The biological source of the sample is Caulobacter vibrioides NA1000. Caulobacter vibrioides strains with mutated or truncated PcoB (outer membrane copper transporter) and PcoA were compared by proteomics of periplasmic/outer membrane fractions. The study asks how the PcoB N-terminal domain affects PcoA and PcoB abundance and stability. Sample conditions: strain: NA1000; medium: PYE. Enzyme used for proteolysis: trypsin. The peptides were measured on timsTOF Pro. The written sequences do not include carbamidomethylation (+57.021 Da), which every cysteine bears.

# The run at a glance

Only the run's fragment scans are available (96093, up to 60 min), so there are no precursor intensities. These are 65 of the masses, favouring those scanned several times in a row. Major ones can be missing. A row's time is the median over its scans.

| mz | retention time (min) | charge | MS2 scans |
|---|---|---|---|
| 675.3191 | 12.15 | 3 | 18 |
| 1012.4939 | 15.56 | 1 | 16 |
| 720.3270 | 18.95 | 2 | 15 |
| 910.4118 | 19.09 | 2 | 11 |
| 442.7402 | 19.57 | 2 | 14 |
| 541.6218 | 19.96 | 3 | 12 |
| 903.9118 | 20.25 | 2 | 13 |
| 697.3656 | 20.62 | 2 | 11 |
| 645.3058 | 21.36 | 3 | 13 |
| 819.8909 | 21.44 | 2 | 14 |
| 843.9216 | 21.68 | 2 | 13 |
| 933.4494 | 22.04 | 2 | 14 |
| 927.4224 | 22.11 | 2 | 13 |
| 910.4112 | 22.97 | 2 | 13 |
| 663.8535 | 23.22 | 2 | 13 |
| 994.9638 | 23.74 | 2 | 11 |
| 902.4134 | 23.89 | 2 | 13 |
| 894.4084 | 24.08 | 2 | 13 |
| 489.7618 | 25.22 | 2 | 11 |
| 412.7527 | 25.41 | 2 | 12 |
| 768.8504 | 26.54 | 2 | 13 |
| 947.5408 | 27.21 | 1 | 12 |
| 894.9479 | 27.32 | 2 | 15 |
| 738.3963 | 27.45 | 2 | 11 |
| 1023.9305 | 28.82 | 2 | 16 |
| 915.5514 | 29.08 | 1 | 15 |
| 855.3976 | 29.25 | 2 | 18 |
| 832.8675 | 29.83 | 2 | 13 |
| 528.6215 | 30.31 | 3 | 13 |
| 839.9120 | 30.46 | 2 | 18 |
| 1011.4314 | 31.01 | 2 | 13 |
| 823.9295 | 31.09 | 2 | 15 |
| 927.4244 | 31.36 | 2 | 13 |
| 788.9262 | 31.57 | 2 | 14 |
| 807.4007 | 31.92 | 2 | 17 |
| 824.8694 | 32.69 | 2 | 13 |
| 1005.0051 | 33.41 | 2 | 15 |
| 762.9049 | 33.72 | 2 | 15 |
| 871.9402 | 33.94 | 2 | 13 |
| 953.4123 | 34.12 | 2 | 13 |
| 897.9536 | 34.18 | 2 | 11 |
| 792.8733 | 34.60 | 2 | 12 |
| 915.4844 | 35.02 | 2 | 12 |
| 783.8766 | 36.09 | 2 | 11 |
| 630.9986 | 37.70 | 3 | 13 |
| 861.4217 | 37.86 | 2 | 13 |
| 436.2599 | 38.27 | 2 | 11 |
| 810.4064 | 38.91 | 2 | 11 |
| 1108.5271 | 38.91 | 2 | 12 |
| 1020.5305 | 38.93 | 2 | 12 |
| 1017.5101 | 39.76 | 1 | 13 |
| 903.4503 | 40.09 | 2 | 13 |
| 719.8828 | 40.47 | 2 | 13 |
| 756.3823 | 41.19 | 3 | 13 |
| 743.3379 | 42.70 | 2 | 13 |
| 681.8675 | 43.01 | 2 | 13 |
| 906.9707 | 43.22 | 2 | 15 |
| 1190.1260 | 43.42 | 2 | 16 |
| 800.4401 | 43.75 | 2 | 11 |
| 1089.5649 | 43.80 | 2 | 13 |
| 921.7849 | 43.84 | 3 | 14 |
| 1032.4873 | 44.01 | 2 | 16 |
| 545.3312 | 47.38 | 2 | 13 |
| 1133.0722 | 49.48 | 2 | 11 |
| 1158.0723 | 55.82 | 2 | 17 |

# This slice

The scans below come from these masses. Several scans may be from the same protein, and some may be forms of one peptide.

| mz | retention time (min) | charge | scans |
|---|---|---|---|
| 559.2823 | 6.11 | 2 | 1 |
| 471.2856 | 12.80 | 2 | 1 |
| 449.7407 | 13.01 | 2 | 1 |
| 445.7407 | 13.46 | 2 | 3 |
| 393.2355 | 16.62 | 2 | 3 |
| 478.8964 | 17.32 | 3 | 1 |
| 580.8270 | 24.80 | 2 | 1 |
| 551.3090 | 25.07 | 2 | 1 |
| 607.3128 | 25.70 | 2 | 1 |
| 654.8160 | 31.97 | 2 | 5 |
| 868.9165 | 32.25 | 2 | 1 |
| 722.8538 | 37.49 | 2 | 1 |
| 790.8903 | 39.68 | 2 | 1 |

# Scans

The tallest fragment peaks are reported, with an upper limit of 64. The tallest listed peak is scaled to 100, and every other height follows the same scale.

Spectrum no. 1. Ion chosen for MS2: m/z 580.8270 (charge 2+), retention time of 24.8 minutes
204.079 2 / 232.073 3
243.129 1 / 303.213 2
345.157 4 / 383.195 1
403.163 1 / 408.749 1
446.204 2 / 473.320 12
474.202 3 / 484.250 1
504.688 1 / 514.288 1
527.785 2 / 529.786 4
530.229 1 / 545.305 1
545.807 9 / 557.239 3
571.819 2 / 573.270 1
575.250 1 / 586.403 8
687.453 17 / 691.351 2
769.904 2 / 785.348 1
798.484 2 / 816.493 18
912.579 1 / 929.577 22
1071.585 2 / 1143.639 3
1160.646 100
Peptide call: ACLETIGLKR 99%
From: 6,7-dimethyl-8-ribityllumazine synthase 2 (ribH2, Q9A8J4)
Fragment ions:
204.079 2 "a2" / 232.073 3 "b2"
243.129 1 "?" / 303.213 2 "y2"
345.157 4 "b3" / 383.195 1 "?"
403.163 1 "CLE internal" / 408.749 1 "y7++"
446.204 2 "a4" / 473.320 12 "y4"
474.202 3 "b4" / 484.250 1 "?"
504.688 1 "?" / 514.288 1 "?"
527.785 2 "?" / 529.786 4 "?"
530.229 1 "?" / 545.305 1 "y9++"
545.807 9 "?" / 557.239 3 "b5-H2O"
571.819 2 "precursor-H2O++" / 573.270 1 "?"
575.250 1 "b5" / 586.403 8 "y5"
687.453 17 "y6" / 691.351 2 "?"
769.904 2 "?" / 785.348 1 "?"
798.484 2 "y7-H2O" / 816.493 18 "y7"
912.579 1 "?" / 929.577 22 "y8"
1071.585 2 "y9-H2O" / 1143.639 3 "?"
1160.646 100 "precursor"

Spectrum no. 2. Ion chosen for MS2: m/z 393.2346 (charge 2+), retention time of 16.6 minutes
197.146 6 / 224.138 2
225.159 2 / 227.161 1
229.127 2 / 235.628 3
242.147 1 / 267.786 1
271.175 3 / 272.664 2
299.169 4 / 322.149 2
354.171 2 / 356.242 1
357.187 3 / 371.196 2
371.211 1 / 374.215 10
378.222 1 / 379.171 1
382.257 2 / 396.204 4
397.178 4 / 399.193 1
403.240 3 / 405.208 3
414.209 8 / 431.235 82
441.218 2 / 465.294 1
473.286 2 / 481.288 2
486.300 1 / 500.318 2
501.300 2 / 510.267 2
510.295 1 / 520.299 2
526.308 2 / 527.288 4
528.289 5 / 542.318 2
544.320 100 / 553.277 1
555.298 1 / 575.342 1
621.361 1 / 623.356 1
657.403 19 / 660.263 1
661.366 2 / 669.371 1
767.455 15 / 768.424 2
Peptide call: QLLGQAR 98%
From: 6,7-dimethyl-8-ribityllumazine synthase 2 (ribH2, Q9A8J4)
Fragment ions:
197.146 6 "?" / 224.138 2 "b2-H2O"
225.159 2 "?" / 227.161 1 "?"
229.127 2 "y2-NH3" / 235.628 3 "?"
242.147 1 "b2" / 267.786 1 "?"
271.175 3 "?" / 272.664 2 "y5++"
299.169 4 "LGQ internal" / 322.149 2 "?"
354.171 2 "?" / 356.242 1 "?"
357.187 3 "y3-NH3" / 371.196 2 "?"
371.211 1 "?" / 374.215 10 "y3"
378.222 1 "?" / 379.171 1 "?"
382.257 2 "?" / 396.204 4 "?"
397.178 4 "?" / 399.193 1 "?"
403.240 3 "?" / 405.208 3 "?"
414.209 8 "y4-NH3" / 431.235 82 "y4"
441.218 2 "?" / 465.294 1 "?"
473.286 2 "?" / 481.288 2 "?"
486.300 1 "?" / 500.318 2 "?"
501.300 2 "?" / 510.267 2 "?"
510.295 1 "?" / 520.299 2 "?"
526.308 2 "?" / 527.288 4 "y5-NH3"
528.289 5 "?" / 542.318 2 "?"
544.320 100 "y5" / 553.277 1 "?"
555.298 1 "?" / 575.342 1 "?"
621.361 1 "?" / 623.356 1 "?"
657.403 19 "y6" / 660.263 1 "?"
661.366 2 "?" / 669.371 1 "?"
767.455 15 "?" / 768.424 2 "?"

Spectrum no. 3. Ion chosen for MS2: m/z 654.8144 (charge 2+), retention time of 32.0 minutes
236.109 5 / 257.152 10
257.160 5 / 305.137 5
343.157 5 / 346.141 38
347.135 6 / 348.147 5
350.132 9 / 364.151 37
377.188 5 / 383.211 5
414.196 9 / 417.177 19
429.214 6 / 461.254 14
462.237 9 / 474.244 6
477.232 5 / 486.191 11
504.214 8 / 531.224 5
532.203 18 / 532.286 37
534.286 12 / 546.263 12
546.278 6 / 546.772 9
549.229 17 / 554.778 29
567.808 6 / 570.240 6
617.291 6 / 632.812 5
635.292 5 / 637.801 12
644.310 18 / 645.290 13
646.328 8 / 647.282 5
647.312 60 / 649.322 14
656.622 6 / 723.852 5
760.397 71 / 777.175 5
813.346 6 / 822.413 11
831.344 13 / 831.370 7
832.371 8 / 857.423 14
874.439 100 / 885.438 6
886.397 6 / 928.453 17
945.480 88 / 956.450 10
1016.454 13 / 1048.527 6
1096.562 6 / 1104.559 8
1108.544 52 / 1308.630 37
Peptide call: EAYANLDAWQK 99%
From: Acetyl-coenzyme A carboxylase carboxyl transferase subunit alpha (accA, B8H2N7)
Fragment ions:
236.109 5 "?" / 257.152 10 "?"
257.160 5 "y2-H2O" / 305.137 5 "?"
343.157 5 "?" / 346.141 38 "b3-H2O"
347.135 6 "?" / 348.147 5 "?"
350.132 9 "?" / 364.151 37 "b3"
377.188 5 "?" / 383.211 5 "?"
414.196 9 "ANLD internal" / 417.177 19 "b4-H2O"
429.214 6 "y7-NH3++" / 461.254 14 "y3"
462.237 9 "YANL internal" / 474.244 6 "?"
477.232 5 "?" / 486.191 11 "?"
504.214 8 "?" / 531.224 5 "b5-H2O"
532.203 18 "b5-NH3" / 532.286 37 "y4"
534.286 12 "?" / 546.263 12 "y9-NH3++"
546.278 6 "?" / 546.772 9 "?"
549.229 17 "b5" / 554.778 29 "y9++"
567.808 6 "?" / 570.240 6 "?"
617.291 6 "?" / 632.812 5 "?"
635.292 5 "?" / 637.801 12 "?"
644.310 18 "b6-H2O" / 645.290 13 "b6-NH3"
646.328 8 "?" / 647.282 5 "?"
647.312 60 "y5" / 649.322 14 "?"
656.622 6 "?" / 723.852 5 "?"
760.397 71 "y6" / 777.175 5 "?"
813.346 6 "?" / 822.413 11 "?"
831.344 13 "b8-NH3" / 831.370 7 "?"
832.371 8 "?" / 857.423 14 "y7-NH3"
874.439 100 "y7" / 885.438 6 "?"
886.397 6 "?" / 928.453 17 "y8-NH3"
945.480 88 "y8" / 956.450 10 "?"
1016.454 13 "b9-H2O" / 1048.527 6 "?"
1096.562 6 "?" / 1104.559 8 "?"
1108.544 52 "y9" / 1308.630 37 "?"

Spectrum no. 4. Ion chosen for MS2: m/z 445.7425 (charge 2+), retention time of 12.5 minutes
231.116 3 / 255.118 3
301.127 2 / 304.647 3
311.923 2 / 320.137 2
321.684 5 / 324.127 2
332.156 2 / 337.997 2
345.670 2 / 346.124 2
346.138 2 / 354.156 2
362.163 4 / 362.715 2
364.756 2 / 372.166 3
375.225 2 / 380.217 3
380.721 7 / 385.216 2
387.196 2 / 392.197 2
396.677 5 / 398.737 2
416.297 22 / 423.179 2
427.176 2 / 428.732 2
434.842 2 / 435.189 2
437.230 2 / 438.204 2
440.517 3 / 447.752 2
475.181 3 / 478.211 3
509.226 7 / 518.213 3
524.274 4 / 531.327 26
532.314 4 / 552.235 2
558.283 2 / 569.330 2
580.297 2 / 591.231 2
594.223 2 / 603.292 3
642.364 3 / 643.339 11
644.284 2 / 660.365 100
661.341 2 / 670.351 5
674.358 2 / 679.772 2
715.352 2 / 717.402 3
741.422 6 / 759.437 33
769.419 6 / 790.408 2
Peptide call: MVEDKIR 99%
From: 6,7-dimethyl-8-ribityllumazine synthase 2 (ribH2, Q9A8J4)
Fragment ions:
231.116 3 "b2" / 255.118 3 "?"
301.127 2 "?" / 304.647 3 "?"
311.923 2 "?" / 320.137 2 "?"
321.684 5 "y5-H2O++" / 324.127 2 "?"
332.156 2 "?" / 337.997 2 "?"
345.670 2 "?" / 346.124 2 "?"
346.138 2 "?" / 354.156 2 "?"
362.163 4 "?" / 362.715 2 "?"
364.756 2 "?" / 372.166 3 "?"
375.225 2 "?" / 380.217 3 "y6++"
380.721 7 "?" / 385.216 2 "?"
387.196 2 "?" / 392.197 2 "?"
396.677 5 "?" / 398.737 2 "?"
416.297 22 "y3" / 423.179 2 "?"
427.176 2 "?" / 428.732 2 "?"
434.842 2 "?" / 435.189 2 "?"
437.230 2 "precursor-NH3++" / 438.204 2 "?"
440.517 3 "?" / 447.752 2 "?"
475.181 3 "b4" / 478.211 3 "?"
509.226 7 "?" / 518.213 3 "?"
524.274 4 "?" / 531.327 26 "y4"
532.314 4 "?" / 552.235 2 "?"
558.283 2 "?" / 569.330 2 "?"
580.297 2 "?" / 591.231 2 "?"
594.223 2 "?" / 603.292 3 "b5"
642.364 3 "y5-H2O" / 643.339 11 "y5-NH3"
644.284 2 "?" / 660.365 100 "y5"
661.341 2 "?" / 670.351 5 "?"
674.358 2 "?" / 679.772 2 "?"
715.352 2 "?" / 717.402 3 "?"
741.422 6 "y6-H2O" / 759.437 33 "y6"
769.419 6 "?" / 790.408 2 "?"

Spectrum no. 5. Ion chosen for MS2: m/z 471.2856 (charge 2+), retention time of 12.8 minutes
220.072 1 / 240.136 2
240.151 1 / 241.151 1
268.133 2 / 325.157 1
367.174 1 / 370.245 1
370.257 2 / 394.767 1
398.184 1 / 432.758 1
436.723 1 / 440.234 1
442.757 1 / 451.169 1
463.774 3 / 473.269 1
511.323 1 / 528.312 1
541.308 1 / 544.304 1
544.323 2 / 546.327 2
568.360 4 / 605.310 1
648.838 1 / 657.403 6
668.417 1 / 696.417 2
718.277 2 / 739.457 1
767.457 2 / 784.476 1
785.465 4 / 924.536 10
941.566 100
Peptide call: RQLLGQAR 90%
From: 6,7-dimethyl-8-ribityllumazine synthase 2 (ribH2, Q9A8J4)
Fragment ions:
220.072 1 "?" / 240.136 2 "?"
240.151 1 "?" / 241.151 1 "?"
268.133 2 "?" / 325.157 1 "?"
367.174 1 "?" / 370.245 1 "?"
370.257 2 "a3" / 394.767 1 "?"
398.184 1 "?" / 432.758 1 "?"
436.723 1 "?" / 440.234 1 "?"
442.757 1 "?" / 451.169 1 "?"
463.774 3 "?" / 473.269 1 "?"
511.323 1 "?" / 528.312 1 "?"
541.308 1 "?" / 544.304 1 "?"
544.323 2 "y5" / 546.327 2 "?"
568.360 4 "b5" / 605.310 1 "?"
648.838 1 "?" / 657.403 6 "y6"
668.417 1 "?" / 696.417 2 "b6"
718.277 2 "?" / 739.457 1 "a7"
767.457 2 "b7" / 784.476 1 "?"
785.465 4 "y7" / 924.536 10 "?"
941.566 100 "precursor"

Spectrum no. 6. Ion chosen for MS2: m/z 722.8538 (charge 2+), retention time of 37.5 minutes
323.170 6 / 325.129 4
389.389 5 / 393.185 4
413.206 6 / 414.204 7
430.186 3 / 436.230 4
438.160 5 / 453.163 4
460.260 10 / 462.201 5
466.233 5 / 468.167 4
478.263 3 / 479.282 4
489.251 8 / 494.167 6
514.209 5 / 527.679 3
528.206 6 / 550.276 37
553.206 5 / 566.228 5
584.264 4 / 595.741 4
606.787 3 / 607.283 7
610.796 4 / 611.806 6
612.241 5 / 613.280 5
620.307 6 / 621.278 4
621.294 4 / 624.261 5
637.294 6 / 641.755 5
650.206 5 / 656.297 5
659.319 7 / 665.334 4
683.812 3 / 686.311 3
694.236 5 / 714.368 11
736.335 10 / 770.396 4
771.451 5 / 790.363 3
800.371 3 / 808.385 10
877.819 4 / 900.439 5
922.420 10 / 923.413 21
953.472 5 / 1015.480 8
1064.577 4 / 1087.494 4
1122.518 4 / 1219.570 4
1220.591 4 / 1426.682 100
Peptide call: QPPSIDAWGGGGFR 90%
From: Mth938-like membrane protein (CCNA_02068, A0A0H3C8W3)
Fragment ions:
323.170 6 "b3" / 325.129 4 "?"
389.389 5 "?" / 393.185 4 "?"
413.206 6 "?" / 414.204 7 "?"
430.186 3 "?" / 436.230 4 "y4"
438.160 5 "?" / 453.163 4 "?"
460.260 10 "?" / 462.201 5 "?"
466.233 5 "?" / 468.167 4 "?"
478.263 3 "?" / 479.282 4 "?"
489.251 8 "?" / 494.167 6 "?"
514.209 5 "?" / 527.679 3 "?"
528.206 6 "?" / 550.276 37 "y6"
553.206 5 "?" / 566.228 5 "?"
584.264 4 "?" / 595.741 4 "?"
606.787 3 "?" / 607.283 7 "?"
610.796 4 "?" / 611.806 6 "?"
612.241 5 "?" / 613.280 5 "?"
620.307 6 "b6-H2O" / 621.278 4 "?"
621.294 4 "b6-NH3" / 624.261 5 "?"
637.294 6 "?" / 641.755 5 "?"
650.206 5 "?" / 656.297 5 "?"
659.319 7 "?" / 665.334 4 "?"
683.812 3 "?" / 686.311 3 "?"
694.236 5 "?" / 714.368 11 "?"
736.335 10 "?" / 770.396 4 "?"
771.451 5 "?" / 790.363 3 "y8-NH3"
800.371 3 "?" / 808.385 10 "?"
877.819 4 "?" / 900.439 5 "?"
922.420 10 "y9" / 923.413 21 "?"
953.472 5 "?" / 1015.480 8 "?"
1064.577 4 "?" / 1087.494 4 "?"
1122.518 4 "y11" / 1219.570 4 "y12"
1220.591 4 "?" / 1426.682 100 "?"

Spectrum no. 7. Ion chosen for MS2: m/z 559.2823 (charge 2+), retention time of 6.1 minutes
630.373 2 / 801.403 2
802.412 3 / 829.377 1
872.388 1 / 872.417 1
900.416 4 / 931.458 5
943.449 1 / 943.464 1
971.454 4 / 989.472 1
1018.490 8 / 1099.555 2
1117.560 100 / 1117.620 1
Peptide call: VSEGDRGGAAAK 99%
From: 6,7-dimethyl-8-ribityllumazine synthase 2 (ribH2, Q9A8J4)
Fragment ions:
630.373 2 "y7" / 801.403 2 "?"
802.412 3 "y9" / 829.377 1 "b9"
872.388 1 "?" / 872.417 1 "a10"
900.416 4 "b10" / 931.458 5 "y10"
943.449 1 "?" / 943.464 1 "a11"
971.454 4 "b11" / 989.472 1 "?"
1018.490 8 "y11" / 1099.555 2 "?"
1117.560 100 "precursor" / 1117.620 1 "?"

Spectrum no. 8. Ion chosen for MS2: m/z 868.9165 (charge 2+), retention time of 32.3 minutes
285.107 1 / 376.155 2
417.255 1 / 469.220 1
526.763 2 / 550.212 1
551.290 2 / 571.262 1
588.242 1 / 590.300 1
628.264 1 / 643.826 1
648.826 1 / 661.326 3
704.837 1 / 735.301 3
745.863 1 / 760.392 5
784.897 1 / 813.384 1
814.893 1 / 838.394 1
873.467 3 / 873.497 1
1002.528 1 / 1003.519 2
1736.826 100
Peptide call: GETYHFELVANETAR 90%
From: 6,7-dimethyl-8-ribityllumazine synthase 2 (ribH2, Q9A8J4)
Fragment ions:
285.107 1 "?" / 376.155 2 "?"
417.255 1 "?" / 469.220 1 "?"
526.763 2 "?" / 550.212 1 "?"
551.290 2 "?" / 571.262 1 "?"
588.242 1 "b5" / 590.300 1 "y5"
628.264 1 "?" / 643.826 1 "y11++"
648.826 1 "?" / 661.326 3 "y6"
704.837 1 "?" / 735.301 3 "b6"
745.863 1 "?" / 760.392 5 "y7"
784.897 1 "?" / 813.384 1 "?"
814.893 1 "?" / 838.394 1 "?"
873.467 3 "y8" / 873.497 1 "?"
1002.528 1 "y9" / 1003.519 2 "?"
1736.826 100 "precursor"

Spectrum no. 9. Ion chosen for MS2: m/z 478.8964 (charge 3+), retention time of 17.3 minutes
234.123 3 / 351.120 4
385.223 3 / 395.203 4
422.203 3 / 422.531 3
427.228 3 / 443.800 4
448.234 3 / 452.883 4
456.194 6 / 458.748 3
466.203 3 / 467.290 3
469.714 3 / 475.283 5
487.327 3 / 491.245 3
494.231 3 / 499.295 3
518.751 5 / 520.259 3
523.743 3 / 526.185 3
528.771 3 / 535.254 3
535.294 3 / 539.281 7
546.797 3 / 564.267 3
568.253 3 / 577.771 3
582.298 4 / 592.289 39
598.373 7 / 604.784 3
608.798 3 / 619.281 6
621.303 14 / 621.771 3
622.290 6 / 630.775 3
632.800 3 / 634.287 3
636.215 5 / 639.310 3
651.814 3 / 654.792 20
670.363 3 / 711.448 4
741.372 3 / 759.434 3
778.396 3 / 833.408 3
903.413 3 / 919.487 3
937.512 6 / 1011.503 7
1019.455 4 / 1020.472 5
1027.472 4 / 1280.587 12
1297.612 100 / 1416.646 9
Peptide call: HNFGMARPEGYR 99%
From: Acetyl-coenzyme A carboxylase carboxyl transferase subunit alpha (accA, B8H2N7)
Fragment ions:
234.123 3 "?" / 351.120 4 "?"
385.223 3 "?" / 395.203 4 "y3"
422.203 3 "?" / 422.531 3 "?"
427.228 3 "?" / 443.800 4 "?"
448.234 3 "?" / 452.883 4 "?"
456.194 6 "b4" / 458.748 3 "?"
466.203 3 "?" / 467.290 3 "?"
469.714 3 "?" / 475.283 5 "?"
487.327 3 "?" / 491.245 3 "?"
494.231 3 "?" / 499.295 3 "?"
518.751 5 "y9++" / 520.259 3 "?"
523.743 3 "?" / 526.185 3 "?"
528.771 3 "?" / 535.254 3 "?"
535.294 3 "?" / 539.281 7 "?"
546.797 3 "?" / 564.267 3 "?"
568.253 3 "?" / 577.771 3 "?"
582.298 4 "?" / 592.289 39 "y10++"
598.373 7 "?" / 604.784 3 "?"
608.798 3 "?" / 619.281 6 "?"
621.303 14 "y5" / 621.771 3 "b11-H2O++"
622.290 6 "?" / 630.775 3 "b11++"
632.800 3 "?" / 634.287 3 "?"
636.215 5 "?" / 639.310 3 "?"
651.814 3 "?" / 654.792 20 "?"
670.363 3 "?" / 711.448 4 "?"
741.372 3 "?" / 759.434 3 "?"
778.396 3 "?" / 833.408 3 "?"
903.413 3 "?" / 919.487 3 "?"
937.512 6 "?" / 1011.503 7 "?"
1019.455 4 "y9-NH3" / 1020.472 5 "?"
1027.472 4 "?" / 1280.587 12 "y11-NH3"
1297.612 100 "y11" / 1416.646 9 "?"

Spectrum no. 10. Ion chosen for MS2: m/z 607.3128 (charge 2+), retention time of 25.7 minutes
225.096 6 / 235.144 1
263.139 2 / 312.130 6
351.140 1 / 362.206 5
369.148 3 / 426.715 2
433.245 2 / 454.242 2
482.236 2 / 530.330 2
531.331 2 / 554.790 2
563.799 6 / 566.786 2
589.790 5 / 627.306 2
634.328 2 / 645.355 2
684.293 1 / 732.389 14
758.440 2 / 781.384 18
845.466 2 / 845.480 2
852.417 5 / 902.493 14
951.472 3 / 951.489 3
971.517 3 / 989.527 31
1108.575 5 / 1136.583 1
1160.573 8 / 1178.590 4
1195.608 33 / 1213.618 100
Peptide call: SHSGISDELLR 99%
From: 6,7-dimethyl-8-ribityllumazine synthase 2 (ribH2, Q9A8J4)
Fragment ions:
225.096 6 "b2" / 235.144 1 "?"
263.139 2 "?" / 312.130 6 "b3"
351.140 1 "b4-H2O" / 362.206 5 "?"
369.148 3 "b4" / 426.715 2 "?"
433.245 2 "?" / 454.242 2 "a5"
482.236 2 "b5" / 530.330 2 "y4"
531.331 2 "?" / 554.790 2 "y10-H2O++"
563.799 6 "y10++" / 566.786 2 "?"
589.790 5 "?" / 627.306 2 "?"
634.328 2 "?" / 645.355 2 "y5"
684.293 1 "b7" / 732.389 14 "y6"
758.440 2 "?" / 781.384 18 "?"
845.466 2 "y7" / 845.480 2 "?"
852.417 5 "?" / 902.493 14 "y8"
951.472 3 "?" / 951.489 3 "?"
971.517 3 "y9-H2O" / 989.527 31 "y9"
1108.575 5 "y10-H2O" / 1136.583 1 "?"
1160.573 8 "?" / 1178.590 4 "?"
1195.608 33 "?" / 1213.618 100 "precursor"

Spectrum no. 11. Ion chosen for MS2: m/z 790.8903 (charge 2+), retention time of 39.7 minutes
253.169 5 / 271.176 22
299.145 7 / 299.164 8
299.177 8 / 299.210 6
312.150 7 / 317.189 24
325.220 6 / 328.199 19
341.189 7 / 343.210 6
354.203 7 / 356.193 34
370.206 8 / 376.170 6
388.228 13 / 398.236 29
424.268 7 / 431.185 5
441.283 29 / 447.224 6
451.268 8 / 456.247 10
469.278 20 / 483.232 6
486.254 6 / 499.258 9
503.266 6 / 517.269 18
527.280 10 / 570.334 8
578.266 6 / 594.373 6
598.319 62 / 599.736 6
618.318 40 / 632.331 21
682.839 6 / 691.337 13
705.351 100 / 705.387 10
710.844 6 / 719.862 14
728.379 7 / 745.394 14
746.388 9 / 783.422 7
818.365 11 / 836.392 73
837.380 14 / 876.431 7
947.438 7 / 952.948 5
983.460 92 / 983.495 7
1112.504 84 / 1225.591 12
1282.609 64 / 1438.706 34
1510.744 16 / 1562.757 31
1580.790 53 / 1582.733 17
Peptide call: AAGVGLEFMSTEAAAR 99%
From: Mth938-like membrane protein (CCNA_02068, A0A0H3C8W3)
Fragment ions:
253.169 5 "?" / 271.176 22 "a4"
299.145 7 "?" / 299.164 8 "?"
299.177 8 "b4" / 299.210 6 "?"
312.150 7 "?" / 317.189 24 "y3"
325.220 6 "?" / 328.199 19 "a5"
341.189 7 "?" / 343.210 6 "?"
354.203 7 "?" / 356.193 34 "b5"
370.206 8 "?" / 376.170 6 "?"
388.228 13 "y4" / 398.236 29 "?"
424.268 7 "?" / 431.185 5 "?"
441.283 29 "a6" / 447.224 6 "GLEF internal"
451.268 8 "b6-H2O" / 456.247 10 "?"
469.278 20 "b6" / 483.232 6 "y9-H2O++"
486.254 6 "?" / 499.258 9 "y5-H2O"
503.266 6 "?" / 517.269 18 "y5"
527.280 10 "?" / 570.334 8 "?"
578.266 6 "?" / 594.373 6 "?"
598.319 62 "b7" / 599.736 6 "?"
618.318 40 "y6" / 632.331 21 "?"
682.839 6 "y13-NH3++" / 691.337 13 "y13++"
705.351 100 "y7" / 705.387 10 "?"
710.844 6 "y14-H2O++" / 719.862 14 "y14++"
728.379 7 "?" / 745.394 14 "b8"
746.388 9 "?" / 783.422 7 "?"
818.365 11 "?" / 836.392 73 "y8"
837.380 14 "?" / 876.431 7 "b9"
947.438 7 "?" / 952.948 5 "?"
983.460 92 "y9" / 983.495 7 "?"
1112.504 84 "y10" / 1225.591 12 "y11"
1282.609 64 "y12" / 1438.706 34 "y14"
1510.744 16 "?" / 1562.757 31 "?"
1580.790 53 "?" / 1582.733 17 "?"

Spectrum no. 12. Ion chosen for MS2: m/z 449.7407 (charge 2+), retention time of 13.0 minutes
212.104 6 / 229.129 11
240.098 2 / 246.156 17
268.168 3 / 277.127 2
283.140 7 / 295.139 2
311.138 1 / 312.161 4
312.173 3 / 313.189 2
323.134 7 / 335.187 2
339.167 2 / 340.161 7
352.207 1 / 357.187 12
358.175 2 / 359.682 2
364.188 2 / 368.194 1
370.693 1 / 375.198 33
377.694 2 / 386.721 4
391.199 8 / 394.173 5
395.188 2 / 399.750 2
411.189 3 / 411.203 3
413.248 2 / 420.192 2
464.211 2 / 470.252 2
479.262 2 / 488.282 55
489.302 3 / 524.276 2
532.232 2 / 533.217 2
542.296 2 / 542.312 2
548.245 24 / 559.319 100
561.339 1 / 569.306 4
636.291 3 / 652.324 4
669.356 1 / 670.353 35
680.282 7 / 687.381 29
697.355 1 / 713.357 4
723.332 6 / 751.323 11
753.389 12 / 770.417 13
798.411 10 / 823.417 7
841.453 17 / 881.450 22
Peptide call: GAT(-18.01)QAIEAR 90%
From: 6,7-dimethyl-8-ribityllumazine synthase 2 (ribH2, Q9A8J4)
Fragment ions:
212.104 6 "b3" / 229.129 11 "y2-NH3"
240.098 2 "?" / 246.156 17 "y2"
268.168 3 "?" / 277.127 2 "?"
283.140 7 "AT(-18.01)Q internal" / 295.139 2 "?"
311.138 1 "?" / 312.161 4 "?"
312.173 3 "?" / 313.189 2 "QAI internal"
323.134 7 "b4-NH3" / 335.187 2 "y6-H2O++"
339.167 2 "?" / 340.161 7 "b4"
352.207 1 "?" / 357.187 12 "y3-H2O"
358.175 2 "y3-NH3" / 359.682 2 "?"
364.188 2 "?" / 368.194 1 "?"
370.693 1 "?" / 375.198 33 "y3"
377.694 2 "?" / 386.721 4 "?"
391.199 8 "?" / 394.173 5 "b5-NH3"
395.188 2 "?" / 399.750 2 "?"
411.189 3 "?" / 411.203 3 "b5"
413.248 2 "?" / 420.192 2 "?"
464.211 2 "?" / 470.252 2 "?"
479.262 2 "?" / 488.282 55 "y4"
489.302 3 "?" / 524.276 2 "?"
532.232 2 "?" / 533.217 2 "?"
542.296 2 "y5-NH3" / 542.312 2 "?"
548.245 24 "?" / 559.319 100 "y5"
561.339 1 "?" / 569.306 4 "?"
636.291 3 "b7-NH3" / 652.324 4 "?"
669.356 1 "?" / 670.353 35 "y6-NH3"
680.282 7 "?" / 687.381 29 "y6"
697.355 1 "?" / 713.357 4 "?"
723.332 6 "?" / 751.323 11 "?"
753.389 12 "y7-NH3" / 770.417 13 "y7"
798.411 10 "?" / 823.417 7 "?"
841.453 17 "y8" / 881.450 22 "?"

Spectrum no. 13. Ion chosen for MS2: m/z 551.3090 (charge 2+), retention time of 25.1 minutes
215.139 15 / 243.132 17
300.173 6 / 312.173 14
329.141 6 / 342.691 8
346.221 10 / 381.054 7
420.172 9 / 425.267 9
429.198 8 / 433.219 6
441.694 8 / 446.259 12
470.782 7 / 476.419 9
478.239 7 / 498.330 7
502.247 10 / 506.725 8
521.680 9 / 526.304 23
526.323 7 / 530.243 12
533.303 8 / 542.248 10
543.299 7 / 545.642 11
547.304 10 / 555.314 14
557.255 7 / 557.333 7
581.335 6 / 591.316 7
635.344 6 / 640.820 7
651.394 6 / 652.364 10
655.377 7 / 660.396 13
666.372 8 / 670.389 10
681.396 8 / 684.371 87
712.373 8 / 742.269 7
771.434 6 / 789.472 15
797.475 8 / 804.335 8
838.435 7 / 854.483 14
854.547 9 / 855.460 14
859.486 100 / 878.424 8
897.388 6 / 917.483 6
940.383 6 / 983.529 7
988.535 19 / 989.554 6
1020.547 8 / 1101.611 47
Peptide call: IEAQLTAVEK 99%
From: HAD superfamily hydrolase (CCNA_02908, A0A0H3CAA1)
Fragment ions:
215.139 15 "a2" / 243.132 17 "b2"
300.173 6 "?" / 312.173 14 "?"
329.141 6 "?" / 342.691 8 "?"
346.221 10 "?" / 381.054 7 "?"
420.172 9 "?" / 425.267 9 "?"
429.198 8 "?" / 433.219 6 "?"
441.694 8 "?" / 446.259 12 "y4"
470.782 7 "?" / 476.419 9 "?"
478.239 7 "?" / 498.330 7 "?"
502.247 10 "?" / 506.725 8 "?"
521.680 9 "?" / 526.304 23 "?"
526.323 7 "?" / 530.243 12 "?"
533.303 8 "?" / 542.248 10 "?"
543.299 7 "?" / 545.642 11 "?"
547.304 10 "y5" / 555.314 14 "b5"
557.255 7 "?" / 557.333 7 "?"
581.335 6 "?" / 591.316 7 "?"
635.344 6 "?" / 640.820 7 "?"
651.394 6 "?" / 652.364 10 "?"
655.377 7 "?" / 660.396 13 "y6"
666.372 8 "?" / 670.389 10 "?"
681.396 8 "?" / 684.371 87 "?"
712.373 8 "?" / 742.269 7 "?"
771.434 6 "y7-NH3" / 789.472 15 "?"
797.475 8 "?" / 804.335 8 "?"
838.435 7 "?" / 854.483 14 "?"
854.547 9 "?" / 855.460 14 "?"
859.486 100 "y8" / 878.424 8 "?"
897.388 6 "?" / 917.483 6 "?"
940.383 6 "?" / 983.529 7 "?"
988.535 19 "y9" / 989.554 6 "?"
1020.547 8 "?" / 1101.611 47 "precursor"
Looks chimeric with: KLVEQAEGLGTTLHR (3+, m/z 551.31): y4 526.304, y8 854.483, b8 855.460, y9 983.529

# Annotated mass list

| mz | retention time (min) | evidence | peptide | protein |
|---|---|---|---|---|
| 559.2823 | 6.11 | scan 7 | VSEGDRGGAAAK | ribH2 |
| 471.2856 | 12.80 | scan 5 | RQLLGQAR | ribH2 |
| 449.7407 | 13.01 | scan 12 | GAT(-18.01)QAIEAR | ribH2 |
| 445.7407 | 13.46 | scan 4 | MVEDKIR | ribH2 |
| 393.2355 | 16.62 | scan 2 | QLLGQAR | ribH2 |
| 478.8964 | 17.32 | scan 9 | HNFGMARPEGYR | accA |
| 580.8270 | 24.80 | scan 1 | ACLETIGLKR | ribH2 |
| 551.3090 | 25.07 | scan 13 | IEAQLTAVEK | HAD superfamily hydrolase (A0A0H3CAA1) |
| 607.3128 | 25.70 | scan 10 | SHSGISDELLR | ribH2 |
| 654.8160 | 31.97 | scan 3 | EAYANLDAWQK | accA |
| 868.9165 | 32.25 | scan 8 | GETYHFELVANETAR | ribH2 |
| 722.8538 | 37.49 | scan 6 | QPPSIDAWGGGGFR | Mth938-like membrane protein (A0A0H3C8W3) |
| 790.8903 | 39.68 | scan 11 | AAGVGLEFMSTEAAAR | Mth938-like membrane protein (A0A0H3C8W3) |

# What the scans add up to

- Scans 1, 2, 4, 5, 7, 8, 10 and 12: 8 peptides of 6,7-dimethyl-8-ribityllumazine synthase 2 (ribH2, Q9A8J4). These scans cover residues 1-7, 15-34, 80-94 and 126-154 of its 154 residues.
- Scans 3 and 9: 2 peptides of Acetyl-coenzyme A carboxylase carboxyl transferase subunit alpha (accA, B8H2N7). These scans cover residues 51-61 and 128-139 of its 320 residues.
- Scans 6 and 11: 2 peptides of Mth938-like membrane protein (CCNA_02068, A0A0H3C8W3). These scans cover residues 3-16 and 83-98 of its 117 residues.